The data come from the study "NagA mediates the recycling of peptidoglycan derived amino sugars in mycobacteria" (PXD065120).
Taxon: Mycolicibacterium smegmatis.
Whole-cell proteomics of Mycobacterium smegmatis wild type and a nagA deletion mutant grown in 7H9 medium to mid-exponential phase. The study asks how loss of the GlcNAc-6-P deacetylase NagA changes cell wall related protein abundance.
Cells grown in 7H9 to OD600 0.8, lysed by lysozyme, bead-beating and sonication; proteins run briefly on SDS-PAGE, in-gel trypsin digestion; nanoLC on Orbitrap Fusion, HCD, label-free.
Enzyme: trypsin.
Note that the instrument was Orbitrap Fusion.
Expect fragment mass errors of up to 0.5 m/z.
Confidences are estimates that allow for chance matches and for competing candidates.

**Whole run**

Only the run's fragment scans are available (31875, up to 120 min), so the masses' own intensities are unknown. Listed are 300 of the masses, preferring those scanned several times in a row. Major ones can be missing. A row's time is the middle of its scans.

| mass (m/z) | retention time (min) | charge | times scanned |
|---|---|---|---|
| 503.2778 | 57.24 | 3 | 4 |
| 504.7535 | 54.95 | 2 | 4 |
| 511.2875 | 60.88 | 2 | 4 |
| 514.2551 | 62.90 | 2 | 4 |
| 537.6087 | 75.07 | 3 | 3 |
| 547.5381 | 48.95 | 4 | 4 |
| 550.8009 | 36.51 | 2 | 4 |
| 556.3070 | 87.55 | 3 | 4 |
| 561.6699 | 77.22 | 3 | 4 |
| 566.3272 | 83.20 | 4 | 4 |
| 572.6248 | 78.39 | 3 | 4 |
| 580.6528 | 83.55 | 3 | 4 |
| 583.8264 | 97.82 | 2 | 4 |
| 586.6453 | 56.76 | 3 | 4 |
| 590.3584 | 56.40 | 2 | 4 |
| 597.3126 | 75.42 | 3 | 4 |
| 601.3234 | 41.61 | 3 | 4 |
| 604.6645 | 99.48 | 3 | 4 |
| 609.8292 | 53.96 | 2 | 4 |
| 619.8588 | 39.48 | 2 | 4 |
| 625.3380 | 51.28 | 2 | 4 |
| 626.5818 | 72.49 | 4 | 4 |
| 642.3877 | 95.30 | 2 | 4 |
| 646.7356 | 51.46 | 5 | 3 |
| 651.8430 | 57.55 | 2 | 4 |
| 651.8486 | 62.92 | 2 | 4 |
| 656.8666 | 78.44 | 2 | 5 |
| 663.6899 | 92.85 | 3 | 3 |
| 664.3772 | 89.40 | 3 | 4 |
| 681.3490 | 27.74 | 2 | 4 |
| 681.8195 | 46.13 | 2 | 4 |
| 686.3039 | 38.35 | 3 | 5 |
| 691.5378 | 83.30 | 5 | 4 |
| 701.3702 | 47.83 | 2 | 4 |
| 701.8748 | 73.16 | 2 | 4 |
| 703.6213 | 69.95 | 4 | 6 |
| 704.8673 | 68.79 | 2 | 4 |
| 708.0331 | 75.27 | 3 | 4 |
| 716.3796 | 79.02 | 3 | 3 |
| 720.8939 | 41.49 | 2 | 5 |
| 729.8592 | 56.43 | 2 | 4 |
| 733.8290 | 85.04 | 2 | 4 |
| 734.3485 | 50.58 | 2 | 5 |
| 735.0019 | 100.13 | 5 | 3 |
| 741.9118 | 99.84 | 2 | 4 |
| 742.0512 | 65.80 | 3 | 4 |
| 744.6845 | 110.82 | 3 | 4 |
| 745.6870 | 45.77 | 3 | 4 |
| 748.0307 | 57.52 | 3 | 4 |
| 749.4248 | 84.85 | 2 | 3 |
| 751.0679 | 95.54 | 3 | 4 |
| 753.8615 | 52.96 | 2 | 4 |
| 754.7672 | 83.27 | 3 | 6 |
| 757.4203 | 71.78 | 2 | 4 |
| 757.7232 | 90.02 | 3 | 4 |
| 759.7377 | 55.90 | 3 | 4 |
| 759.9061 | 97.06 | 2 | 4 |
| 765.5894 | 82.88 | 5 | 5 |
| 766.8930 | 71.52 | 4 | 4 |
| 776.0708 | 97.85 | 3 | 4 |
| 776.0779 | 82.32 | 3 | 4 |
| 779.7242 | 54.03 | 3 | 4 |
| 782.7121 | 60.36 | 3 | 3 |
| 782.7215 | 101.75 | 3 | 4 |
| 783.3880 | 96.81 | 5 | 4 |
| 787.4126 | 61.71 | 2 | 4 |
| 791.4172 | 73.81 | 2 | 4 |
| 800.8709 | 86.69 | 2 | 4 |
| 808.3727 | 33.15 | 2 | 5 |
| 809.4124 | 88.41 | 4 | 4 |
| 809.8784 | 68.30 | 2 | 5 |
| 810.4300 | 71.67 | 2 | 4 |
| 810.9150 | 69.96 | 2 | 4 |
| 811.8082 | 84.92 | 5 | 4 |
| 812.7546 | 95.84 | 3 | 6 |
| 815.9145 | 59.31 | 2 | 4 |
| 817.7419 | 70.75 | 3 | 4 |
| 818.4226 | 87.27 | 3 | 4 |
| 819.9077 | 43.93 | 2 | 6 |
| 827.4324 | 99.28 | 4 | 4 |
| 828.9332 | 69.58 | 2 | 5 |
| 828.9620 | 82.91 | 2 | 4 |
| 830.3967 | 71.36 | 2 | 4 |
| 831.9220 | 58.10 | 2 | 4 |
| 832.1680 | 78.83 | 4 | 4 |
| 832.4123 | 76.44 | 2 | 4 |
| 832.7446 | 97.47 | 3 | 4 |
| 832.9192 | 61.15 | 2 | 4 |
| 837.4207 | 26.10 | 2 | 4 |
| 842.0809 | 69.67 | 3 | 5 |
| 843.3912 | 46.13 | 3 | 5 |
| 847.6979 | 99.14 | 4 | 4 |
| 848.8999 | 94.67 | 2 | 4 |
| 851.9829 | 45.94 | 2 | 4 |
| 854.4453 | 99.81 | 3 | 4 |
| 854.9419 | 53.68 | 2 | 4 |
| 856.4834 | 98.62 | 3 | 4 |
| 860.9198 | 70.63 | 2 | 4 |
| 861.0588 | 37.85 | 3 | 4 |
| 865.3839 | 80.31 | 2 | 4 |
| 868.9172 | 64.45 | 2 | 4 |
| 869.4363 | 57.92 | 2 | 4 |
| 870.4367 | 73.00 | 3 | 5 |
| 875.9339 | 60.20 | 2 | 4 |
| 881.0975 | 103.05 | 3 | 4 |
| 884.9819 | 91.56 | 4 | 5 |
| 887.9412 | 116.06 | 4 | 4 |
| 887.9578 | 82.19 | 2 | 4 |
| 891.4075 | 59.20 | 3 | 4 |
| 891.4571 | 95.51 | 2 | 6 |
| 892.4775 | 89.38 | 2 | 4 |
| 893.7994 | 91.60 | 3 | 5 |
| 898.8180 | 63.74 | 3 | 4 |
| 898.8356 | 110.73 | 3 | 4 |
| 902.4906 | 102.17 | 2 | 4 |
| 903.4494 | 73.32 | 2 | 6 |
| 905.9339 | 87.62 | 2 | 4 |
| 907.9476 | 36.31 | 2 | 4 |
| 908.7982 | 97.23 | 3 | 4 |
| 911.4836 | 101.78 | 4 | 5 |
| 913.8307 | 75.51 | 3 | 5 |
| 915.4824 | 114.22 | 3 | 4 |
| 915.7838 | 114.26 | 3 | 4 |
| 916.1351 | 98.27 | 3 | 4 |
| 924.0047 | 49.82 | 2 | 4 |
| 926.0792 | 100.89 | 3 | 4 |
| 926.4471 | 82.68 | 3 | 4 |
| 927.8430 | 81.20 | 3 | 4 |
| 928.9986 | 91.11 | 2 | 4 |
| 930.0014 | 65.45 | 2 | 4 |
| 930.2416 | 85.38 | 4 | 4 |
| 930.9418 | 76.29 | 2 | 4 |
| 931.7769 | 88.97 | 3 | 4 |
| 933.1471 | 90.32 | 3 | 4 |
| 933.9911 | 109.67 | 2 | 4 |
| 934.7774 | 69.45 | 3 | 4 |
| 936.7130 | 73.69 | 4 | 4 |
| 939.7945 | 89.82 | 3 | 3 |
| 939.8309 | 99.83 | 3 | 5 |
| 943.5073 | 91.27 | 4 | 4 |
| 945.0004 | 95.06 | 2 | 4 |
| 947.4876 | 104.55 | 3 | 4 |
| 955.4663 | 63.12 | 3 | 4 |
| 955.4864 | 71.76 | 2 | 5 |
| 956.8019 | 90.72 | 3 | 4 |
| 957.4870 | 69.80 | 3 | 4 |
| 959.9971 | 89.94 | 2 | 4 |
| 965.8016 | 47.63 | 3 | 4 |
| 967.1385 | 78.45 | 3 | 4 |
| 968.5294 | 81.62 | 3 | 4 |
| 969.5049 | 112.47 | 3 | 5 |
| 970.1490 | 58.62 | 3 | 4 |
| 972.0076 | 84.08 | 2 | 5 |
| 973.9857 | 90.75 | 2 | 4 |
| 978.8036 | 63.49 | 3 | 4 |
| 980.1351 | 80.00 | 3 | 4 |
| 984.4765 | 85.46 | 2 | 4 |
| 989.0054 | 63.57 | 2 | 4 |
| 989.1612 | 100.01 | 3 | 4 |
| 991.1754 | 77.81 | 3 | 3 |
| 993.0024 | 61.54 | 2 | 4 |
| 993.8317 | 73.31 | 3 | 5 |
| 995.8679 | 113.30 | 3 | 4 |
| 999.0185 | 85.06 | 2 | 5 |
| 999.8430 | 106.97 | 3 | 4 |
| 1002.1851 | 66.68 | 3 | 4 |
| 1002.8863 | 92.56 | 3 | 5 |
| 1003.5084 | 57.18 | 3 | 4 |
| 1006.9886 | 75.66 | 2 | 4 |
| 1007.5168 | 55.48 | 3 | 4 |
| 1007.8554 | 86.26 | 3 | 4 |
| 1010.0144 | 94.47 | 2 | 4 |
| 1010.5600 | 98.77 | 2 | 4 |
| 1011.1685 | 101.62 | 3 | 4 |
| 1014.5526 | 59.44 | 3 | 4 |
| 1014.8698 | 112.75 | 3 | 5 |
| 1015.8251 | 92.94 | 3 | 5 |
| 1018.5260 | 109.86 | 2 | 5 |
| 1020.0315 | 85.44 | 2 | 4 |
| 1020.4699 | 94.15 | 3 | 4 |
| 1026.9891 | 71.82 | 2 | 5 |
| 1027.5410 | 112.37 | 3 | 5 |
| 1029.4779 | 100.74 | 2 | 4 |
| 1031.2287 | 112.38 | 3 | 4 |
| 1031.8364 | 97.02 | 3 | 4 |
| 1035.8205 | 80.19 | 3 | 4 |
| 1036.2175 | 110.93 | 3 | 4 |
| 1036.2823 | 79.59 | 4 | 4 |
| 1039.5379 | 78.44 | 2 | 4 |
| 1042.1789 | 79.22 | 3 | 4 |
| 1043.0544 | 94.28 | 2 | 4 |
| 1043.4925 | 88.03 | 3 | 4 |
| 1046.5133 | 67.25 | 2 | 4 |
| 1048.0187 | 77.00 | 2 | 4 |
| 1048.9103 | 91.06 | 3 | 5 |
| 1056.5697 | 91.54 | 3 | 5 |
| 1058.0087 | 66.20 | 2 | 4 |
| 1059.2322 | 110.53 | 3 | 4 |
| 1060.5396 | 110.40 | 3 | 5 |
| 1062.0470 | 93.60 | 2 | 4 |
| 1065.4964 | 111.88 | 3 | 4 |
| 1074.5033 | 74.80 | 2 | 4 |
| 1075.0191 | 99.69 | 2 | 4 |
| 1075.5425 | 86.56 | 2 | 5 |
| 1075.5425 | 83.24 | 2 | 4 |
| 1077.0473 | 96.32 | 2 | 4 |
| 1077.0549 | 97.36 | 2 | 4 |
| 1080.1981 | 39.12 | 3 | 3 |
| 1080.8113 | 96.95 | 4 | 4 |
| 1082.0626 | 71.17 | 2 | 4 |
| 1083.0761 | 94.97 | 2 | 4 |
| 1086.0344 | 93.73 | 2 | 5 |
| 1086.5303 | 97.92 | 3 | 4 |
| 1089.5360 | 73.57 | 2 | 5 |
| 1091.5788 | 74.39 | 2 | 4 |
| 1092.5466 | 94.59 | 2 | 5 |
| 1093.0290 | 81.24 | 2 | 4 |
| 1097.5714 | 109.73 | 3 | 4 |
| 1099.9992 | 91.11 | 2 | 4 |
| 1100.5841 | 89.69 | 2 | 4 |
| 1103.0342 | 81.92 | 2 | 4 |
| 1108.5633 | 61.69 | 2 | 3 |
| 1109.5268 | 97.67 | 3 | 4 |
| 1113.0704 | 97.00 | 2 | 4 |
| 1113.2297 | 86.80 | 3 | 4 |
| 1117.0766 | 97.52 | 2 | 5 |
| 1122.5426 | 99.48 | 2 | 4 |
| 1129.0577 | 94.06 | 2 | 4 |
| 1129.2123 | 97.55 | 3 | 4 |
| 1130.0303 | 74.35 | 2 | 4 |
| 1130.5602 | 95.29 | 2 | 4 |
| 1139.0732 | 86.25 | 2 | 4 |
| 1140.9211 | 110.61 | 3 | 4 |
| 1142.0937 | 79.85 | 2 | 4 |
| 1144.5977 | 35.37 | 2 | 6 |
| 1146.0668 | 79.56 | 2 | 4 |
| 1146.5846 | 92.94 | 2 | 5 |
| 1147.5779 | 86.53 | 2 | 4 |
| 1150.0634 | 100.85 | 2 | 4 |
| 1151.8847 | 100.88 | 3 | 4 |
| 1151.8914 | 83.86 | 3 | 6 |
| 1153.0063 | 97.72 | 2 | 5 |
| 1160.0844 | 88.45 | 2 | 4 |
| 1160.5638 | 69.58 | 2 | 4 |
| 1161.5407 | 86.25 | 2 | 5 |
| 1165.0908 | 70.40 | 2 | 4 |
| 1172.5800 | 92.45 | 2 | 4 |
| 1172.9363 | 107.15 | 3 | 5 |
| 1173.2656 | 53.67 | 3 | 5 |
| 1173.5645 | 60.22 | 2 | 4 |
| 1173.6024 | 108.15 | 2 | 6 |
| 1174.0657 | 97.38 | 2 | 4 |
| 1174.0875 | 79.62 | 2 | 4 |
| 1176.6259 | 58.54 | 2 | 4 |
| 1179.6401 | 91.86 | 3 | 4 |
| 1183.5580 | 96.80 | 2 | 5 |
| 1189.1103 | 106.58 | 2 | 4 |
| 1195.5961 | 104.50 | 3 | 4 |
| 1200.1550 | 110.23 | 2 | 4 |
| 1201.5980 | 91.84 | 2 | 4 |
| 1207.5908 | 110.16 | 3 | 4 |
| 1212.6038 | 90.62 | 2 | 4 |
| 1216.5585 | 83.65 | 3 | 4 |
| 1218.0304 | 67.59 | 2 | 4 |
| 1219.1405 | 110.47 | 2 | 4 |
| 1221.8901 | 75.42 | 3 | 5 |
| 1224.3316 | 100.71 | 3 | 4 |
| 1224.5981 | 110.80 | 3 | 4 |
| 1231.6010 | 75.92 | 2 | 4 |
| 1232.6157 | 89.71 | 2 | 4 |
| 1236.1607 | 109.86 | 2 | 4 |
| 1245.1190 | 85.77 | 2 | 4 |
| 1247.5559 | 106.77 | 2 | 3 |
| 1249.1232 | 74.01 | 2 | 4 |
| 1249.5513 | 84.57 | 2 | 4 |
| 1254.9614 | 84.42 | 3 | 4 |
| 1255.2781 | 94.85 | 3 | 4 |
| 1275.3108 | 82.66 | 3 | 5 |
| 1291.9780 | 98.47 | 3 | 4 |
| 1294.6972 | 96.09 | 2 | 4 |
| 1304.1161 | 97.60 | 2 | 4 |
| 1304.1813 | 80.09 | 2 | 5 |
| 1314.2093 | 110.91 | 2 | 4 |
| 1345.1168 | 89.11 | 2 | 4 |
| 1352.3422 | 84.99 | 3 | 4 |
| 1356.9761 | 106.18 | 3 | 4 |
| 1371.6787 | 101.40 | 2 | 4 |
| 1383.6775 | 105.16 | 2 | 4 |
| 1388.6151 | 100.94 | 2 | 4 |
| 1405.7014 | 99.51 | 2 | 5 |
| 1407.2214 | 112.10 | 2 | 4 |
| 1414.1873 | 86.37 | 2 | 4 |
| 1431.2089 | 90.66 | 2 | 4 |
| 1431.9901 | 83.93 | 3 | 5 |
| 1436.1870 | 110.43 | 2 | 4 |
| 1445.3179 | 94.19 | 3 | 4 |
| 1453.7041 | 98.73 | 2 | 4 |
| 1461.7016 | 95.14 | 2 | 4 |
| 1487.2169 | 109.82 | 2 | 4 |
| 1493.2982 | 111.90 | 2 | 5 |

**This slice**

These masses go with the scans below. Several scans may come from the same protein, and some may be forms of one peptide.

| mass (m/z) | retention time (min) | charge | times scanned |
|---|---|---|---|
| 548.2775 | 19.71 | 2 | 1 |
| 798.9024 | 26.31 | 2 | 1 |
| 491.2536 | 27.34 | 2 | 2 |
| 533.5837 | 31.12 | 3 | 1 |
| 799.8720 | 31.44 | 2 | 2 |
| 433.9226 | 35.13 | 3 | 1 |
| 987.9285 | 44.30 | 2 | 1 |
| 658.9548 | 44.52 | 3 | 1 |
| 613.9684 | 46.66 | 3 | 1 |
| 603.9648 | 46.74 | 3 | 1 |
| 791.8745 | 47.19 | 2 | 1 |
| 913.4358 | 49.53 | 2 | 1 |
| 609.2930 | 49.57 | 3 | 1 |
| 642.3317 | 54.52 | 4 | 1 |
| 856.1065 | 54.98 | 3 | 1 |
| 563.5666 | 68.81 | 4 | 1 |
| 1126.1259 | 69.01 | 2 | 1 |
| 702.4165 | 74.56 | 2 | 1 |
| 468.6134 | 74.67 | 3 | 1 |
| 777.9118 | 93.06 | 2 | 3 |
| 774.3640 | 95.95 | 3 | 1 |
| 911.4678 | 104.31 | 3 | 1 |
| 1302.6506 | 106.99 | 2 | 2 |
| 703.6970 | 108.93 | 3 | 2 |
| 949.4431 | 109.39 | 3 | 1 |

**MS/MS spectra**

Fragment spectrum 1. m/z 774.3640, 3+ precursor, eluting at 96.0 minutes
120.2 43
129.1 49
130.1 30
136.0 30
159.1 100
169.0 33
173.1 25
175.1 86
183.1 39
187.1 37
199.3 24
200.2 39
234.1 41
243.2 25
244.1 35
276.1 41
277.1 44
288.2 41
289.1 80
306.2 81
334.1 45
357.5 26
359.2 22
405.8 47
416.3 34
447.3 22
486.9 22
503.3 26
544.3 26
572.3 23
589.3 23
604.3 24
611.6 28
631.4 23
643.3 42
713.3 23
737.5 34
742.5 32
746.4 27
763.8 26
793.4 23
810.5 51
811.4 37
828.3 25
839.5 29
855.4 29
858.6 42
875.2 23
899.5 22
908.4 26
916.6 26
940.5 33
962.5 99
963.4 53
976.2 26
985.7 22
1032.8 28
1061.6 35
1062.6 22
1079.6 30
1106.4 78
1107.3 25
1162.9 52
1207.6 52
Assignment: WFWFEGNFGAYEENKIQR
P(correct): 99%
Protein: Energy-dependent translational throttle protein EttA (ettA, I7FI28)
What each peak is: 120.2 = Imm-F, 136.0 = Imm-Y, 159.1 = Imm-W, 175.1 = y1, 306.2 = a2, 334.1 = b2, 416.3 = y3, 544.3 = y4, 604.3 = y10 2+, 763.8 = y13 2+, 828.3 = y14 2+, 899.5 = y7-NH3, 916.6 = y7, 1079.6 = y8, 1207.6 = y10

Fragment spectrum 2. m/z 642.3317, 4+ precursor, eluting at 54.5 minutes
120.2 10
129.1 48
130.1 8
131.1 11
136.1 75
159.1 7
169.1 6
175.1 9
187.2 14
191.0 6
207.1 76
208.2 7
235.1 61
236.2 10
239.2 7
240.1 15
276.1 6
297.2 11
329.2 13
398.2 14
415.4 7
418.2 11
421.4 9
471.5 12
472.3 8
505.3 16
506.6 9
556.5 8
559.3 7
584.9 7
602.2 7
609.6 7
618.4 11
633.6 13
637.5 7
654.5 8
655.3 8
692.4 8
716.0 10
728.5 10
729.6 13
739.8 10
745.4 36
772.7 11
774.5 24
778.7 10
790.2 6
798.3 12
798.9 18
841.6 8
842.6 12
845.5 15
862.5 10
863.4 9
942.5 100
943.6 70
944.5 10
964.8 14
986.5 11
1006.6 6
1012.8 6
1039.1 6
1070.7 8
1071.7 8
Assignment: AYVSAFGFKGPDQQKPAGVLSGGER
P(correct): 99%
Protein: Energy-dependent translational throttle protein EttA (ettA, I7FI28)
What each peak is: 120.2 = Imm-F, 136.1 = Imm-Y, 175.1 = y1, 207.1 = a2, 235.1 = b2, 418.2 = y4, 421.4 = b4, 505.3 = y5, 618.4 = y6, 745.4 = y22 3+, 774.5 = y8, 798.3 = y16 2+ or b24 3+, 845.5 = y9, 862.5 = y17 2+, 942.5 = y10, 943.6 = y10 13C, 964.8 = y19 2+, 1070.7 = y11

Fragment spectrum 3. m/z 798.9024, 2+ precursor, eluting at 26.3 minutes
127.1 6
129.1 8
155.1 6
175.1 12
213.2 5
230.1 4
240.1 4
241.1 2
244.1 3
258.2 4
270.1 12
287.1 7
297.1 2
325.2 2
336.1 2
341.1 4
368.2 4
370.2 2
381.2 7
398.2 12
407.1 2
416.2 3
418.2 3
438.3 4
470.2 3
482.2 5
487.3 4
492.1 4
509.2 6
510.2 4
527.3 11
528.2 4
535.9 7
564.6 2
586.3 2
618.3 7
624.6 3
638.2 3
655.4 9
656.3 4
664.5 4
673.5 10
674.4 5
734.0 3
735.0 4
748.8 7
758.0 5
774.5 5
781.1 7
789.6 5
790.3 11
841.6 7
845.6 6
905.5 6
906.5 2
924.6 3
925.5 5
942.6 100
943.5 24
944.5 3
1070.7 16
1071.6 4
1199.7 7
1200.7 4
Compared with scan 2, the neutral mass is about 969.51 Da lighter. Shared peaks include that scan's y1, y4, y6, y8, y9, y10 and y11.
Assignment: GPDQQ(deam)KPAGVLSGGER
P(correct): 98%
Protein: Energy-dependent translational throttle protein EttA (ettA, I7FI28)
What each peak is: 127.1 = a2, 155.1 = b2, 175.1 = y1, 270.1 = b3, 287.1 = y2-NH3, 370.2 = a4, 381.2 = b4-NH3, 398.2 = b4, 418.2 = y4, 487.3 = y5-H2O, 509.2 = b5-H2O, 527.3 = b5, 528.2 = b5 13C, 535.9 = y11 2+, 618.3 = y6, 655.4 = b6, 656.3 = b6 13C, 774.5 = y8, 845.6 = y9, 924.6 = y10-H2O, 925.5 = y10-NH3, 942.6 = y10, 943.5 = y10 13C, 1070.7 = y11, 1071.6 = y11 13C, 1199.7 = y12, 1200.7 = y12 13C

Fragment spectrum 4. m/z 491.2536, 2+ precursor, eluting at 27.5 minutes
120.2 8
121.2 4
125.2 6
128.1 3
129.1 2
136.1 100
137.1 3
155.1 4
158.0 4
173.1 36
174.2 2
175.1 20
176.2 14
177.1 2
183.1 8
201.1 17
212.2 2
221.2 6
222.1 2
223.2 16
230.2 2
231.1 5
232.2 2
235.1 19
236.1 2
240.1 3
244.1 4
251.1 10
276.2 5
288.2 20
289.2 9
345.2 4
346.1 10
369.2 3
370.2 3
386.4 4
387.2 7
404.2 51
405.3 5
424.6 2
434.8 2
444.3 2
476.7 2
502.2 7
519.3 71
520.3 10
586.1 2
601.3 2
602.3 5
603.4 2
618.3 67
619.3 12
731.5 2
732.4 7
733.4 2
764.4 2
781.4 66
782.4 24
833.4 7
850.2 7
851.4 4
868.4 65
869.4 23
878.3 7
Assignment: LSYVDQTR
P(correct): 99%
Protein: Energy-dependent translational throttle protein EttA (ettA, I7FI28)
What each peak is: 136.1 = Imm-Y, 173.1 = a2, 175.1 = y1, 183.1 = b2-H2O, 201.1 = b2, 276.2 = y2, 346.1 = b3-H2O, 387.2 = y3-NH3, 404.2 = y3, 405.3 = y3 13C, 434.8 = y7 2+, 502.2 = y4-NH3, 519.3 = y4, 520.3 = y4 13C, 618.3 = y5, 619.3 = y5 13C, 764.4 = y6-NH3, 781.4 = y6, 782.4 = y6 13C, 868.4 = y7, 869.4 = y7 13C

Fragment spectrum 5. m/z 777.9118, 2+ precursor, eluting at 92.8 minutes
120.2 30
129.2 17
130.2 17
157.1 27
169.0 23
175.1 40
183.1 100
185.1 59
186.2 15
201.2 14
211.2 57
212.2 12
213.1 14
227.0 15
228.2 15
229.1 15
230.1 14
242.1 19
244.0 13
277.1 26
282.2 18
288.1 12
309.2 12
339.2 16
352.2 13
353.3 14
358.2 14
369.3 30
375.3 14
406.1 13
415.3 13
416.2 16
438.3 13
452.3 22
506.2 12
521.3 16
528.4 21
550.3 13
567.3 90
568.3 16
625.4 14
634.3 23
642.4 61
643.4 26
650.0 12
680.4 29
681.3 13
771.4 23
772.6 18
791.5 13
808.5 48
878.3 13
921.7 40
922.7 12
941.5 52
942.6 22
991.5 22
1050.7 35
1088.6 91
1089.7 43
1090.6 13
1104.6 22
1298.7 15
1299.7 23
Assignment: LDFEEIQIPTPPR
P(correct): 99%
Protein: Energy-dependent translational throttle protein EttA (ettA, I7FI28)
What each peak is: 120.2 = Imm-F, 157.1 = y1-H2O, 175.1 = y1, 201.2 = a2, 211.2 = b2-H2O, 229.1 = b2, 352.2 = y3-NH3, 358.2 = b3-H2O, 369.3 = y3, 452.3 = y4-H2O or y8-H2O 2+, 550.3 = y5-NH3, 567.3 = y5, 568.3 = y5 13C, 634.3 = b5, 680.4 = y6, 681.3 = y6 13C, 791.5 = y7-NH3, 808.5 = y7, 921.7 = y8, 922.7 = y8 13C, 1050.7 = y9

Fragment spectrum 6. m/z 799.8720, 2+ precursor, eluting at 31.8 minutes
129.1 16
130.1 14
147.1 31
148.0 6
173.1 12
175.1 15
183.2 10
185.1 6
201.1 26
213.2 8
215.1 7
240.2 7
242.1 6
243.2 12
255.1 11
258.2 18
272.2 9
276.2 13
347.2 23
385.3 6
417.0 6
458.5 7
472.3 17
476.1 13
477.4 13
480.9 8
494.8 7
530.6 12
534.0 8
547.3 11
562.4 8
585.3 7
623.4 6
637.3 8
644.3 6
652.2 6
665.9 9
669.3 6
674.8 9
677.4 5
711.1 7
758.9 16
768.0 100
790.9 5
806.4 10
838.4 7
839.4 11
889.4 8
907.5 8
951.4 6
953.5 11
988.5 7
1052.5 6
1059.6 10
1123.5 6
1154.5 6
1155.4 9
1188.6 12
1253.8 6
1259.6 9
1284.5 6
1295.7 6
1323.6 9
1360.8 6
Assignment: LDRYEEM(ox)VAEAEK
P(correct): 99%
Protein: Energy-dependent translational throttle protein EttA (ettA, I7FI28)
What each peak is: 129.1 = y1-H2O, 147.1 = y1, 201.1 = a2, 258.2 = y2-H2O, 276.2 = y2, 347.2 = y3, 385.3 = b3, 477.4 = b7 2+, 547.3 = y5, 562.4 = b9 2+, 677.4 = b5, 790.9 = prec-H2O 2+, 806.4 = b6, 953.5 = b7, 1052.5 = b8, 1123.5 = b9, 1295.7 = a11, 1323.6 = b11

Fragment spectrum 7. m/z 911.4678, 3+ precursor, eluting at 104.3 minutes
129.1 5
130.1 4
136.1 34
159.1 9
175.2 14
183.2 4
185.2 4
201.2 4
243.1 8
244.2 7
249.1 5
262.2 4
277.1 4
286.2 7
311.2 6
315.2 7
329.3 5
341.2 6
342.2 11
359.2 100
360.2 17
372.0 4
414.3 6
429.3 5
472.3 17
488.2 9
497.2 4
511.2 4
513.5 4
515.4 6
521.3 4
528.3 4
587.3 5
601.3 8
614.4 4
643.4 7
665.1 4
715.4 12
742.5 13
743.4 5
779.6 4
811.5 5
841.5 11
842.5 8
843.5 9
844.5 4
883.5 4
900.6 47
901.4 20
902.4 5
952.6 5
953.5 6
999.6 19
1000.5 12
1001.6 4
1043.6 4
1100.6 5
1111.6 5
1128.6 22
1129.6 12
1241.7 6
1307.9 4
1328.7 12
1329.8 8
Assignment: KTVWQVVSDGLDYIEVGQNEIPSR
P(correct): 99%
Protein: Energy-dependent translational throttle protein EttA (ettA, I7FI28)
What each peak is: 136.1 = Imm-Y, 159.1 = Imm-W, 175.2 = y1, 262.2 = y2, 311.2 = b3-H2O, 329.3 = b3, 341.2 = y3-H2O, 342.2 = y3-NH3, 359.2 = y3, 360.2 = y3 13C, 472.3 = y4, 497.2 = b4-H2O, 515.4 = b4, 601.3 = y5, 643.4 = b5, 665.1 = b12 2+, 715.4 = y6, 742.5 = b6, 743.4 = b6 13C, 841.5 = b7, 843.5 = y7, 844.5 = y7 13C, 883.5 = y8-NH3, 900.6 = y8, 901.4 = y8 13C, 999.6 = y9, 1000.5 = y9 13C, 1043.6 = b9, 1100.6 = b10, 1111.6 = y10-NH3, 1128.6 = y10, 1129.6 = y10 13C, 1241.7 = y11, 1328.7 = b12, 1329.8 = b12 13C

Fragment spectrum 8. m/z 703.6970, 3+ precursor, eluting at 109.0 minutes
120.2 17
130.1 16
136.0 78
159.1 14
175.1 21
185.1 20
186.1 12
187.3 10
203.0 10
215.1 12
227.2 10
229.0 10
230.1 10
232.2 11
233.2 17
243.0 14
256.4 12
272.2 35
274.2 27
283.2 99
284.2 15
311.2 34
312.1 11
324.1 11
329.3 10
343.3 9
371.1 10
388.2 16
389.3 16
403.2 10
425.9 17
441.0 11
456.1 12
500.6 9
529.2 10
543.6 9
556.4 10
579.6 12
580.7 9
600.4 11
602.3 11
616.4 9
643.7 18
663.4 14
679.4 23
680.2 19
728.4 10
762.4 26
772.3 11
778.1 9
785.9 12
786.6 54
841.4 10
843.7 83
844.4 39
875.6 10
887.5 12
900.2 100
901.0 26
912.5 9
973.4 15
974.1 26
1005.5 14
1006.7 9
Assignment: YFLDNVAEWILELDRGR
P(correct): 99%
Protein: Energy-dependent translational throttle protein EttA (ettA, I7FI28)
What each peak is: 120.2 = Imm-F, 136.0 = Imm-Y, 159.1 = Imm-W, 175.1 = y1, 215.1 = y2-NH3, 232.2 = y2, 283.2 = a2, 311.2 = b2, 388.2 = y3, 579.6 = y9 2+, 616.4 = y5, 679.4 = y11 2+, 785.9 = y13 2+, 841.4 = y7-NH3, 843.7 = y14 2+, 900.2 = y15 2+, 973.4 = y16 2+

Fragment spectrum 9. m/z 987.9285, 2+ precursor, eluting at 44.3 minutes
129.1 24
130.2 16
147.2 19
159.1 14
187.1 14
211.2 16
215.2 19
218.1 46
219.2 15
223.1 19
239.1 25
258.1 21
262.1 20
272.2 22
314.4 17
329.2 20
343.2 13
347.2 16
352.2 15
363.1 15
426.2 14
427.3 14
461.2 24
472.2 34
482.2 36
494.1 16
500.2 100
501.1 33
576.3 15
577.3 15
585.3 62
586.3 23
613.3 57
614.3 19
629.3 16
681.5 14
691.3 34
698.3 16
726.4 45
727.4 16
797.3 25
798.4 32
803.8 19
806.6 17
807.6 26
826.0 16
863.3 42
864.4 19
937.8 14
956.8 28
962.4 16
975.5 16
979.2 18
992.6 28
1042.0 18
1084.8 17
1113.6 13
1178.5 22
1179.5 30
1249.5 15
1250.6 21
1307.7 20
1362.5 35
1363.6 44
Assignment: TC(cam)THILAWEGDDDNEAK
P(correct): 99%
Protein: Energy-dependent translational throttle protein EttA (ettA, I7FI28)
What each peak is: 129.1 = y1-H2O, 147.2 = y1, 159.1 = Imm-W, 218.1 = y2, 262.1 = b2, 329.2 = y3-H2O, 347.2 = y3, 363.1 = b3, 461.2 = y4, 472.2 = a4, 482.2 = b4-H2O, 500.2 = b4, 501.1 = b4 13C, 576.3 = y5, 585.3 = a5 or b10 2+, 613.3 = b5, 614.3 = b5 13C, 691.3 = y6, 698.3 = a6, 726.4 = b6, 727.4 = b6 13C, 797.3 = b7, 863.3 = y8, 864.4 = y8 13C, 1178.5 = y10, 1249.5 = y11, 1362.5 = y12

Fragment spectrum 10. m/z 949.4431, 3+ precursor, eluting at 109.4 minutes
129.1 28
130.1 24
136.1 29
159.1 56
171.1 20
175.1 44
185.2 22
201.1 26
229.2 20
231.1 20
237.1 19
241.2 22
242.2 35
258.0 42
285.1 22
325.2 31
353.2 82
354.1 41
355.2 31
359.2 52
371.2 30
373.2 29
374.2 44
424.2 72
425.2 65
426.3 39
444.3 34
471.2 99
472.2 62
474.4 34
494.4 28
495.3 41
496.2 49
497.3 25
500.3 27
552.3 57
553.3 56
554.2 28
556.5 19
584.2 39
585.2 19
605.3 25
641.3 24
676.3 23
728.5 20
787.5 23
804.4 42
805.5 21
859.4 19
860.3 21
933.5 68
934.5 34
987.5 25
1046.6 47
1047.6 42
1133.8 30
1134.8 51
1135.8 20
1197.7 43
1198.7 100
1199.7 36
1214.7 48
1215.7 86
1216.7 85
Assignment: LQEELDAADAWDIDSQLEQAMDALR
P(correct): 99%
Protein: Energy-dependent translational throttle protein EttA (ettA, I7FI28)
What each peak is: 159.1 = Imm-W, 175.1 = y1, 242.2 = b2, 353.2 = b3-H2O, 359.2 = y3, 371.2 = b3, 474.4 = y4, 500.3 = b4, 605.3 = y5, 676.3 = y6, 728.5 = b6, 804.4 = y7, 805.5 = y7 13C, 933.5 = y8, 934.5 = y8 13C, 1046.6 = y9

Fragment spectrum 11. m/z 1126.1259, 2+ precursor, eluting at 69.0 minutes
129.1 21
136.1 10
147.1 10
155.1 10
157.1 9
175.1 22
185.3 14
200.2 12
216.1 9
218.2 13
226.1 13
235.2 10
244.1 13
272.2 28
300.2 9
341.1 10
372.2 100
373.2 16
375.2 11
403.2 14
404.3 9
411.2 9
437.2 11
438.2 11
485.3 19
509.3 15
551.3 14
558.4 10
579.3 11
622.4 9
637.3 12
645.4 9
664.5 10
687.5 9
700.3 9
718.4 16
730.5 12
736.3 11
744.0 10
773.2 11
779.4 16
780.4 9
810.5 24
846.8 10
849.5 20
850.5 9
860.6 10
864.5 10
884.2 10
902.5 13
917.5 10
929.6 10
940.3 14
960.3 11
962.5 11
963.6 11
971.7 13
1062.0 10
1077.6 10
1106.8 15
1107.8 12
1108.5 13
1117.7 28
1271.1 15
Assignment: KAHGDKVILDDVTLNFLPGAK
P(correct): 99%
Protein: Energy-dependent translational throttle protein EttA (ettA, I7FI28)
What each peak is: 129.1 = y1-H2O, 147.1 = y1, 200.2 = b2, 218.2 = y2, 372.2 = y4, 373.2 = y4 13C, 485.3 = y5, 509.3 = b5, 637.3 = b6, 645.4 = y12 2+, 718.4 = b7-H2O, 849.5 = b8, 850.5 = b8 13C, 929.6 = y17 2+, 962.5 = b9, 1077.6 = b10

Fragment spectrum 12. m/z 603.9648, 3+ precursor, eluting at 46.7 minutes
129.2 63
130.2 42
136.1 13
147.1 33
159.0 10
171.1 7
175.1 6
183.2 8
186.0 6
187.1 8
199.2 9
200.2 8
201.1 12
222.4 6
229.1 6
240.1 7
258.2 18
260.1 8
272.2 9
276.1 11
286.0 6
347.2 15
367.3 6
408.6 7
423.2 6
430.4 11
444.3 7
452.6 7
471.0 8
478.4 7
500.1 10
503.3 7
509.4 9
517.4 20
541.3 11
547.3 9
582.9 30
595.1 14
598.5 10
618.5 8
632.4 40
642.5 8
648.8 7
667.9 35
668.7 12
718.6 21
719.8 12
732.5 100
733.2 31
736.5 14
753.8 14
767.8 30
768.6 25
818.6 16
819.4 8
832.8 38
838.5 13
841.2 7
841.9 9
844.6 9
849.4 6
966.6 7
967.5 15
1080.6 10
Relative to scan 6, this peptide measures about 211.14 Da heavier. The peaks in common include scan 6's y1, y2, y3 and y5. Shifted by that mass, divided by the ion's charge: that scan's b7 2+ to 582.9 (b9 2+ here), b9 2+ to 667.9 (b11 2+ here).
Assignment: ARLDRYEEMVAEAEK
P(correct): 99%
Protein: Energy-dependent translational throttle protein EttA (ettA, I7FI28)
What each peak is: 129.2 = y1-H2O, 136.1 = Imm-Y, 147.1 = y1, 171.1 = b3 2+, 258.2 = y2-H2O, 276.1 = y2, 347.2 = y3, 517.4 = b8 2+, 547.3 = y5, 582.9 = b9 2+, 632.4 = b10 2+, 667.9 = b11 2+, 732.5 = b12 2+, 767.8 = b13 2+, 832.8 = b14 2+

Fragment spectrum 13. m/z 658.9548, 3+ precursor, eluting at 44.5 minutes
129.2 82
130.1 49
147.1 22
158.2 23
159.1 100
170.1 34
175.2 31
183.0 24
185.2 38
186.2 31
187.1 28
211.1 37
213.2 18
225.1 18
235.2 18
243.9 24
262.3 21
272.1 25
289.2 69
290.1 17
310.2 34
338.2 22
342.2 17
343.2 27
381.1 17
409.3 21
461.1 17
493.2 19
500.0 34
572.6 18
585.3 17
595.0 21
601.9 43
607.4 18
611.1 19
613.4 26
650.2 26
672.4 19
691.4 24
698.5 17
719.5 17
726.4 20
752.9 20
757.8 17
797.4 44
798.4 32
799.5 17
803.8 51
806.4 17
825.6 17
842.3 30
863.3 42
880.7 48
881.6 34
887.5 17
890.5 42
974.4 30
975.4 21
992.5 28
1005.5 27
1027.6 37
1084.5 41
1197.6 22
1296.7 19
Same neutral mass as scan 9, at another charge and at about the same time. Recurring here: that scan's b2, b4, b5, b6, b7, y1, y4 and y8.
Assignment: TC(cam)THILAWEGDDDNEAK
P(correct): 99%
Protein: Energy-dependent translational throttle protein EttA (ettA, I7FI28)
What each peak is: 129.2 = y1-H2O, 147.1 = y1, 159.1 = Imm-W, 262.3 = b2, 461.1 = y4, 500.0 = b4, 585.3 = b10 2+ or a5, 613.4 = b5, 691.4 = y6 or b12-H2O 2+, 726.4 = b6, 757.8 = b13 2+, 797.4 = b7, 806.4 = y7, 863.3 = y8, 992.5 = y9

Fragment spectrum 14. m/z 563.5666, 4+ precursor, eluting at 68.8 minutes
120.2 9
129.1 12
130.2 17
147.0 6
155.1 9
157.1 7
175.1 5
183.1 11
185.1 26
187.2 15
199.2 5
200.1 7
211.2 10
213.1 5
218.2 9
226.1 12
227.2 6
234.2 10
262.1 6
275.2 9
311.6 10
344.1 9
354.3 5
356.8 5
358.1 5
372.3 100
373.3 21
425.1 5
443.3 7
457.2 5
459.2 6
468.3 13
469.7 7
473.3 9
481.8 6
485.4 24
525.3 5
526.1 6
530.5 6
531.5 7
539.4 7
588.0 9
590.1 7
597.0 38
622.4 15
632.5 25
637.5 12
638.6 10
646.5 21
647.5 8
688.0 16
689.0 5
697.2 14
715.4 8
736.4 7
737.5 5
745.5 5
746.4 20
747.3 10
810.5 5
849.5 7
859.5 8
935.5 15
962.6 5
The same neutral mass as scan 11, at another charge and at about the same time. Shared peaks include that scan's b8, b9, y2, y4 and y5.
Assignment: KAHGDKVILDDVTLNFLPGAK
P(correct): 99%
Protein: Energy-dependent translational throttle protein EttA (ettA, I7FI28)
What each peak is: 120.2 = Imm-F, 129.1 = y1-H2O, 130.2 = y1-NH3, 183.1 = b2-NH3, 218.2 = y2, 275.2 = y3, 354.3 = y4-H2O, 372.3 = y4, 373.3 = y4 13C, 481.8 = b9 2+, 485.4 = y5, 539.4 = b10 2+, 588.0 = y11 2+ or b11-H2O 2+, 597.0 = b11 2+, 632.5 = y6, 637.5 = b12-H2O 2+ or b6, 646.5 = b12 2+, 688.0 = b13-H2O 2+, 697.2 = b13 2+, 736.4 = b7, 746.4 = y7, 747.3 = y7 13C, 810.5 = b15 2+, 849.5 = b8, 859.5 = y8, 962.6 = b9

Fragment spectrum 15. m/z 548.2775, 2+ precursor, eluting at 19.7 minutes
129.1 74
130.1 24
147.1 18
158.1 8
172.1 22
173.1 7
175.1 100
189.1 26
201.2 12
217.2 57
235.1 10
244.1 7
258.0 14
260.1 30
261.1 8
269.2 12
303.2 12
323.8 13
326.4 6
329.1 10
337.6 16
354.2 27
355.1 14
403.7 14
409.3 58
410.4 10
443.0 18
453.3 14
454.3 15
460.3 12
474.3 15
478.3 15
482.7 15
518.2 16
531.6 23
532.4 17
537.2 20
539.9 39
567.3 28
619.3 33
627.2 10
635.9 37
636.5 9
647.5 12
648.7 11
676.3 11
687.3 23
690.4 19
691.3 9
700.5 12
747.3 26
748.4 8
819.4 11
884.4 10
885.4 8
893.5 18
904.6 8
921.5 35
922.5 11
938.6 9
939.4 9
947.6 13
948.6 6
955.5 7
Assignment: MGAEAARPHR
P(correct): 99%
Protein: Energy-dependent translational throttle protein EttA (ettA, I7FI28)
What each peak is: 158.1 = y1-NH3, 175.1 = y1, 189.1 = b2, 260.1 = b3, 354.2 = y6 2+, 409.3 = y3, 410.4 = y3 13C, 454.3 = y8 2+, 460.3 = b5, 619.3 = y5-NH3, 636.5 = y5, 687.3 = b7, 690.4 = y6-NH3, 691.3 = y6-NH3 13C, 904.6 = b9-NH3, 921.5 = b9, 922.5 = b9 13C, 947.6 = y9-NH3, 948.6 = y9-NH3 13C

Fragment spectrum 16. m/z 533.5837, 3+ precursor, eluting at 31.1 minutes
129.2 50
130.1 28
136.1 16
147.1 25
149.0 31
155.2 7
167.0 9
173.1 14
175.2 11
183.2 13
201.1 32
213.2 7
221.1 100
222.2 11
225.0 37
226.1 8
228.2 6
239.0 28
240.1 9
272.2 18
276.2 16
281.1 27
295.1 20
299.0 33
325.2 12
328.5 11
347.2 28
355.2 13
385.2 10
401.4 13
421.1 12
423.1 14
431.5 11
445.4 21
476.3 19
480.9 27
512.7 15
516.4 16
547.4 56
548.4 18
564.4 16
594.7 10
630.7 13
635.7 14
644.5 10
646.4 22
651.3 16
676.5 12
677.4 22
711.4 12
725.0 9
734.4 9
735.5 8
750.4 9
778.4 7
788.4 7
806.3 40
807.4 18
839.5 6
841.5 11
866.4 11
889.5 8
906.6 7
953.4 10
Same neutral mass as scan 6, at another charge. Recurring here: scan 6's b3, b5, b6, b7, y1, y2, y3 and y5.
Assignment: LDRYEEM(ox)VAEAEK
P(correct): 99%
Protein: Energy-dependent translational throttle protein EttA (ettA, I7FI28)
What each peak is: 129.2 = y1-H2O, 136.1 = Imm-Y, 147.1 = y1, 201.1 = a2, 276.2 = y2, 347.2 = y3, 385.2 = b3, 476.3 = y4, 547.4 = y5, 646.4 = y6, 677.4 = b5, 778.4 = a6, 788.4 = b6-H2O, 806.3 = b6, 807.4 = b6 13C, 953.4 = b7

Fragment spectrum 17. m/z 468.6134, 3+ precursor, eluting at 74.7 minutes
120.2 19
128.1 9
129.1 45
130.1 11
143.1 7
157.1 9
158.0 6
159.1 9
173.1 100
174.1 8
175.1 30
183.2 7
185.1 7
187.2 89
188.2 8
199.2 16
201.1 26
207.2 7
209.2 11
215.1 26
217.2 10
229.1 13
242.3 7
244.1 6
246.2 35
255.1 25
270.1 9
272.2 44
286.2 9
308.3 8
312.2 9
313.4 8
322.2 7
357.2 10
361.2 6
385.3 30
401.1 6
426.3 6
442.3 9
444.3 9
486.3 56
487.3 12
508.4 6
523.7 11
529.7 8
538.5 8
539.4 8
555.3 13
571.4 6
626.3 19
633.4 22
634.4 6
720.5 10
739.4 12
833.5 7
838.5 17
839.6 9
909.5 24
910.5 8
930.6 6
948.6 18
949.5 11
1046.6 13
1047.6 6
Assignment: TLIKDLSFTLPR
P(correct): 99%
Protein: Energy-dependent translational throttle protein EttA (ettA, I7FI28)
What each peak is: 120.2 = Imm-F, 157.1 = y1-H2O, 175.1 = y1, 187.2 = a2, 215.1 = b2, 255.1 = y2-NH3, 272.2 = y2, 286.2 = b5 2+, 361.2 = y6 2+, 385.3 = y3, 486.3 = y4, 487.3 = y4 13C, 571.4 = b5, 633.4 = y5, 634.4 = y5 13C, 720.5 = y6, 833.5 = y7, 930.6 = y8-H2O, 948.6 = y8, 949.5 = y8 13C

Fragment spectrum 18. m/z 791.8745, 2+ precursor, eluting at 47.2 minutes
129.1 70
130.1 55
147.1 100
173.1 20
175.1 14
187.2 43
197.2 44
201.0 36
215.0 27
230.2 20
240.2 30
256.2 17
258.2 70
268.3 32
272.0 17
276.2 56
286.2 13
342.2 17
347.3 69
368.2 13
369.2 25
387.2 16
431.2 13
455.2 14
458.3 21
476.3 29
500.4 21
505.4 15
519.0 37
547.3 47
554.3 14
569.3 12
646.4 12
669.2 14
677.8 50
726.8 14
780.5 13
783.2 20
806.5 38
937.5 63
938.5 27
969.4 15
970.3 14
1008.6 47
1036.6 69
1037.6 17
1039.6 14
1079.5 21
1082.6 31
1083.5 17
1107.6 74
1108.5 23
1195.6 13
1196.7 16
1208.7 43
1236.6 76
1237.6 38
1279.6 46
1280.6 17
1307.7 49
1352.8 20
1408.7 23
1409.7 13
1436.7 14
Compared with scan 16, the neutral mass is about 15.99 Da lighter. Shared peaks include that scan's b6, y1, y2, y3, y4, y5 and y6. Shifted by that mass: that scan's b7 to 937.5.
Assignment: LDRYEEMVAEAEK
P(correct): 99%
Protein: Energy-dependent translational throttle protein EttA (ettA, I7FI28)
What each peak is: 129.1 = y1-H2O, 147.1 = y1, 258.2 = y2-H2O, 276.2 = y2, 347.3 = y3, 368.2 = b3-NH3, 458.3 = y4-H2O, 476.3 = y4, 547.3 = y5, 554.3 = b9 2+, 646.4 = y6, 677.8 = y11 2+, 783.2 = prec-H2O 2+, 806.5 = b6, 937.5 = b7, 938.5 = b7 13C, 1036.6 = b8, 1037.6 = b8 13C, 1107.6 = b9, 1108.5 = b9 13C, 1236.6 = b10, 1237.6 = b10 13C, 1307.7 = b11, 1408.7 = a12, 1436.7 = b12

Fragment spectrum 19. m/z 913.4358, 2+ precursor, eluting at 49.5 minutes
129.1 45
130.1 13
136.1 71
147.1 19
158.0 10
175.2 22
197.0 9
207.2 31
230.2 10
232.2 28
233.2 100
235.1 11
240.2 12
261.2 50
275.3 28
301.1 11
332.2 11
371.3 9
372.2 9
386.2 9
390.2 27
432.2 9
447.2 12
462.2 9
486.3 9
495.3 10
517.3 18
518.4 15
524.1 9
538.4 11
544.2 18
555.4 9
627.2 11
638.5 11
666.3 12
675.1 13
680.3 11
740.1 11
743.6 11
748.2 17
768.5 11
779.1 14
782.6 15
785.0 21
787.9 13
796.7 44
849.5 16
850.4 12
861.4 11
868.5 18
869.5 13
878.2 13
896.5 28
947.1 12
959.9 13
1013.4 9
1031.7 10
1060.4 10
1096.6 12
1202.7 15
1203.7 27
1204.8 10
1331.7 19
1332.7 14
Assignment: AYPYEGNYSTYLEKK
P(correct): 99%
Protein: Energy-dependent translational throttle protein EttA (ettA, I7FI28)
What each peak is: 129.1 = y1-H2O, 136.1 = Imm-Y, 147.1 = y1, 207.2 = a2, 235.1 = b2, 275.3 = y2, 332.2 = b3, 386.2 = y3-H2O, 495.3 = b4, 517.3 = y4, 680.3 = y5, 748.2 = y12 2+, 796.7 = y13 2+, 868.5 = y7, 869.5 = y7 13C, 878.2 = y14 2+, 1031.7 = y8, 1202.7 = y10, 1331.7 = y11, 1332.7 = y11 13C

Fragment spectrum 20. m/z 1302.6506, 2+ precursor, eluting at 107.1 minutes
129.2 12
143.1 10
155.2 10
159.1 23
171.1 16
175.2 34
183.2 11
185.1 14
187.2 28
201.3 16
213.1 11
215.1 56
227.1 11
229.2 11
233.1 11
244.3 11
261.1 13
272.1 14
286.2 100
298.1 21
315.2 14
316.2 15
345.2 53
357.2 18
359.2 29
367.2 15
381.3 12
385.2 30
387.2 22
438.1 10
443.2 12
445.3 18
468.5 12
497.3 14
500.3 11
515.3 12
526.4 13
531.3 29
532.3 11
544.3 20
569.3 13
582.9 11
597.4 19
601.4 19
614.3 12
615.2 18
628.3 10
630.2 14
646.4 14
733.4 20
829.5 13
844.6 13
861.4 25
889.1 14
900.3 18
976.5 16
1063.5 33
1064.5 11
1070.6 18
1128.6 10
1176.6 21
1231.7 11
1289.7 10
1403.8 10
Relative to scan 7, this peptide measures about 128.09 Da lighter. The peaks in common include that scan's y1, y5, y8 and y10. Shifted by that mass: that scan's b3 to 201.3 (b2 here), b4 to 387.2 (b3 here), b5 to 515.3 (b4 here), b6 to 614.3 (b5 here).
Assignment: TVWQVVSDGLDYIEVGQNEIPSR
P(correct): 90%
Protein: Energy-dependent translational throttle protein EttA (ettA, I7FI28)
What each peak is: 159.1 = Imm-W, 175.2 = y1, 183.2 = b2-H2O, 201.3 = b2, 359.2 = y3 or a3, 387.2 = b3, 497.3 = b4-H2O, 515.3 = b4, 597.4 = b5-NH3, 601.4 = y5, 614.3 = b5, 900.3 = y8, 1128.6 = y10

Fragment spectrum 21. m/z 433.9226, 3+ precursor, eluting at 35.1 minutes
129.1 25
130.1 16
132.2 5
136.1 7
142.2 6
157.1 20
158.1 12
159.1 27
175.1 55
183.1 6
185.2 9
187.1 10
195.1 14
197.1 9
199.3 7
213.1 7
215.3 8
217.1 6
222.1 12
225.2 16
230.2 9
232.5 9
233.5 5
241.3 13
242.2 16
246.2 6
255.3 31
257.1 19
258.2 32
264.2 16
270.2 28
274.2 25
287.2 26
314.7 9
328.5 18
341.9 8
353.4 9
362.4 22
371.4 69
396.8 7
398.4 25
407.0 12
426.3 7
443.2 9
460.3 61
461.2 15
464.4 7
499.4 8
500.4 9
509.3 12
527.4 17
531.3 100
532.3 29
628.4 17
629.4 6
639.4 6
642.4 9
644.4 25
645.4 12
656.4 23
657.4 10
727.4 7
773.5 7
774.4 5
Assignment: RLKEELAWVR
P(correct): 99%
Protein: Energy-dependent translational throttle protein EttA (ettA, I7FI28)
What each peak is: 129.1 = a1, 157.1 = y1-H2O, 159.1 = Imm-W, 175.1 = y1, 242.2 = a2, 264.2 = b4 2+, 270.2 = b2, 274.2 = y2, 398.4 = b3, 460.3 = y3, 461.2 = y3 13C, 499.4 = a4, 509.3 = b4-H2O, 527.4 = b4, 531.3 = y4, 532.3 = y4 13C, 639.4 = b5-NH3, 644.4 = y5, 645.4 = y5 13C, 656.4 = b5, 657.4 = b5 13C, 773.5 = y6

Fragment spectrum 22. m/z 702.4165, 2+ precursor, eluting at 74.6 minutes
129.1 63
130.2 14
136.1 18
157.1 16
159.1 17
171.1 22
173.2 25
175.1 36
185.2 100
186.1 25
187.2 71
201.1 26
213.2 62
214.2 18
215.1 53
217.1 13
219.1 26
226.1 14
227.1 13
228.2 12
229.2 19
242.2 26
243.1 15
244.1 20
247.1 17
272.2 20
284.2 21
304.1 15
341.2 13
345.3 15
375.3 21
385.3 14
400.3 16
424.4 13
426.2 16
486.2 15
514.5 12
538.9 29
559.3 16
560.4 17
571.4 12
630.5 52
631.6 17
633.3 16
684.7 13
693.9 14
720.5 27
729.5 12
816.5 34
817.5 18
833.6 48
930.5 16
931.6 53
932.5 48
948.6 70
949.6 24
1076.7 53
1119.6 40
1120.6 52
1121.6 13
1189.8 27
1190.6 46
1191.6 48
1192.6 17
The same neutral mass as scan 17, at another charge and at about the same time. The peaks in common include scan 17's y1, y2, y3, y4, y5, y6, y7 and y8.
Assignment: TLIKDLSFTLPR
P(correct): 99%
Protein: Energy-dependent translational throttle protein EttA (ettA, I7FI28)
What each peak is: 157.1 = y1-H2O, 175.1 = y1, 187.2 = a2, 215.1 = b2, 272.2 = y2, 385.3 = y3, 486.2 = y4, 538.9 = y9 2+, 571.4 = b5, 633.3 = y5, 720.5 = y6, 833.6 = y7, 930.5 = y8-H2O, 948.6 = y8, 949.6 = y8 13C, 1076.7 = y9, 1189.8 = y10

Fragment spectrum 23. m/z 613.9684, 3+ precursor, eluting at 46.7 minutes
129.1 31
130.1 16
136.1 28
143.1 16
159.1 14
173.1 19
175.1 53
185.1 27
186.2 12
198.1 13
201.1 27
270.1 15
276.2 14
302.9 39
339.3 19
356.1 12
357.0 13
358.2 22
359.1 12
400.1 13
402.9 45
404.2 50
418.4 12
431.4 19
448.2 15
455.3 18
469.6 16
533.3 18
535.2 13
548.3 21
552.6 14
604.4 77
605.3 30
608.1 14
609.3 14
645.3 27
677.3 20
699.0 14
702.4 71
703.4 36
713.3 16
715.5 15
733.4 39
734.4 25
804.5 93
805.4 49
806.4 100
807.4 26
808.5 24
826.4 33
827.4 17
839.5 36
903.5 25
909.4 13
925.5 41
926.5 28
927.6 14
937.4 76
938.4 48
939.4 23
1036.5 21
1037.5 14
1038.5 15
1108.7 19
Compared with scan 18, the neutral mass is about 257.15 Da heavier. The peaks in common include that scan's b7 and b8. Shifted by that mass: scan 18's y2 to 533.3 (y4 here), y3 to 604.4 (y5 here), y4 to 733.4 (y6 here), y5 to 804.5 (y7 here), y6 to 903.5 (y8 here).
Assignment: LDRYEEMVAEAEKTR
P(correct): 99%
Protein: Energy-dependent translational throttle protein EttA (ettA, I7FI28)
What each peak is: 136.1 = Imm-Y, 175.1 = y1, 201.1 = a2, 276.2 = y2, 302.9 = y5 2+, 339.3 = b5 2+, 402.9 = y7 2+, 404.2 = y3 or b6 2+, 533.3 = y4, 548.3 = b4, 604.4 = y5, 605.3 = y5 13C, 608.1 = prec-H2O 3+, 645.3 = b11-H2O 2+, 677.3 = b5, 733.4 = y6, 804.5 = y7, 805.4 = y7 13C, 806.4 = b6 or y13 2+, 903.5 = y8, 937.4 = b7, 938.4 = b7 13C, 1036.5 = b8, 1037.5 = b8 13C

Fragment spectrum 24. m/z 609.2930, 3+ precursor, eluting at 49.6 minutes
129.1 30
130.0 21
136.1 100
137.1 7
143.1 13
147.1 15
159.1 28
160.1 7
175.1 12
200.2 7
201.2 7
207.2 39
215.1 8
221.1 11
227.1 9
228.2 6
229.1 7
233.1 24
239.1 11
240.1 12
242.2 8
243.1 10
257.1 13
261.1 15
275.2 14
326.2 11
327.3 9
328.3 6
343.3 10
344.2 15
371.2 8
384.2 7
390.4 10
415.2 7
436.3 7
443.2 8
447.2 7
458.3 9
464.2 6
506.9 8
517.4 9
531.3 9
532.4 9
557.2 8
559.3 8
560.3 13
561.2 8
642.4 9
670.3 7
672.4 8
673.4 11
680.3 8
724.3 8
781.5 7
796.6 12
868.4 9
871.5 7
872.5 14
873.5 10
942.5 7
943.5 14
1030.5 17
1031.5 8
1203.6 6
The same neutral mass as scan 19, at another charge and at about the same time. Recurring here: scan 19's y1, y2, y4, y5, y7 and y13 2+.
Assignment: AYPYEGNYSTYLEKK
P(correct): 99%
Protein: Energy-dependent translational throttle protein EttA (ettA, I7FI28)
What each peak is: 129.1 = y1-H2O, 136.1 = Imm-Y, 147.1 = y1, 207.2 = a2, 275.2 = y2, 517.4 = y4, 531.3 = y13 3+, 680.3 = y5, 781.5 = y6, 796.6 = y13 2+, 868.4 = y7

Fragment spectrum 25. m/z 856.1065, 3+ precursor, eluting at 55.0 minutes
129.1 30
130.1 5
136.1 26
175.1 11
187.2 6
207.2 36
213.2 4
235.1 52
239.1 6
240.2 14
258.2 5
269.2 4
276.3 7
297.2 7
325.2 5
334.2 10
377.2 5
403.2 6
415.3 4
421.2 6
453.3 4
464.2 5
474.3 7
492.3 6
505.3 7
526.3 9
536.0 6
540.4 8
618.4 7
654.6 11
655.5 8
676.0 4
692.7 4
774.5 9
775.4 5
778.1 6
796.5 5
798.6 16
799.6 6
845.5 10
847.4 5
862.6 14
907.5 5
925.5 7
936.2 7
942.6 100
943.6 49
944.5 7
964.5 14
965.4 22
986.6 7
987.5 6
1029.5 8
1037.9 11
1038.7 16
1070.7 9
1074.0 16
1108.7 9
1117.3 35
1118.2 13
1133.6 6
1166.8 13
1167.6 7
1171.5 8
The same neutral mass as scan 2, in a different charge state and at about the same time. Shared peaks include scan 2's y5, y6, y8, y9, y10, y11, y17 2+ and y19 2+.
Assignment: AYVSAFGFKGPDQQKPAGVLSGGER
P(correct): 99%
Protein: Energy-dependent translational throttle protein EttA (ettA, I7FI28)
What each peak is: 136.1 = Imm-Y, 175.1 = y1, 207.2 = a2, 235.1 = b2, 334.2 = b3, 403.2 = b4-H2O, 421.2 = b4, 474.3 = b5-H2O, 492.3 = b5, 505.3 = y5, 536.0 = y11 2+, 618.4 = y6, 676.0 = b13-H2O 2+, 774.5 = y8, 775.4 = y8 13C, 798.6 = y16 2+, 845.5 = y9, 862.6 = y17 2+, 936.2 = y18 2+, 942.6 = y10, 943.6 = y10 13C, 964.5 = y19 2+, 1037.9 = y20 2+, 1070.7 = y11, 1074.0 = y21 2+, 1117.3 = y22 2+, 1166.8 = y23 2+

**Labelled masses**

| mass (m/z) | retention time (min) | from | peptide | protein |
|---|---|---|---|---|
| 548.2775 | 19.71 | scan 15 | MGAEAARPHR | ettA |
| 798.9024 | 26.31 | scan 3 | GPDQQ(deam)KPAGVLSGGER | ettA |
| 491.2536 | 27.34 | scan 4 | LSYVDQTR | ettA |
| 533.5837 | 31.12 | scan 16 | LDRYEEM(ox)VAEAEK | ettA |
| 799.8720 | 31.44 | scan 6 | LDRYEEM(ox)VAEAEK | ettA |
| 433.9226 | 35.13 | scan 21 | RLKEELAWVR | ettA |
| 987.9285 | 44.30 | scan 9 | TC(cam)THILAWEGDDDNEAK | ettA |
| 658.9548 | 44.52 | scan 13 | TC(cam)THILAWEGDDDNEAK | ettA |
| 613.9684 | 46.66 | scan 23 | LDRYEEMVAEAEKTR | ettA |
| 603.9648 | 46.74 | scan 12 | ARLDRYEEMVAEAEK | ettA |
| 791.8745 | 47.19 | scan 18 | LDRYEEMVAEAEK | ettA |
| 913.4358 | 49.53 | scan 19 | AYPYEGNYSTYLEKK | ettA |
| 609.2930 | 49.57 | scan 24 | AYPYEGNYSTYLEKK | ettA |
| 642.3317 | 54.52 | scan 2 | AYVSAFGFKGPDQQKPAGVLSGGER | ettA |
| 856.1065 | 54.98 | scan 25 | AYVSAFGFKGPDQQKPAGVLSGGER | ettA |
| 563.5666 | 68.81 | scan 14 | KAHGDKVILDDVTLNFLPGAK | ettA |
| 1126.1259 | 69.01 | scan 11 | KAHGDKVILDDVTLNFLPGAK | ettA |
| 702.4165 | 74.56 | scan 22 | TLIKDLSFTLPR | ettA |
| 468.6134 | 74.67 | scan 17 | TLIKDLSFTLPR | ettA |
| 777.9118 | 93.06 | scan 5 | LDFEEIQIPTPPR | ettA |
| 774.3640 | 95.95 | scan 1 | WFWFEGNFGAYEENKIQR | ettA |
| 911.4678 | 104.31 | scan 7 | KTVWQVVSDGLDYIEVGQNEIPSR | ettA |
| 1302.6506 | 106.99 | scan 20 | TVWQVVSDGLDYIEVGQNEIPSR | ettA |
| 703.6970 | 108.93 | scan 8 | YFLDNVAEWILELDRGR | ettA |
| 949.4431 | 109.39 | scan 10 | LQEELDAADAWDIDSQLEQAMDALR | ettA |

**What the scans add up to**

- Scans 1, 2, 3, 4, 5, 6, 7, 8, 9, 10, 11, 12, 13, 14, 15, 16, 17, 18, 19, 20, 21, 22, 23, 24 and 25: 18 peptides of Energy-dependent translational throttle protein EttA (ettA, I7FI28). These scans cover residues 13-33, 124-148, 216-247, 264-273, 285-301, 303-315, 334-345, 385-392, 399-447 and 504-548 of its 557 residues.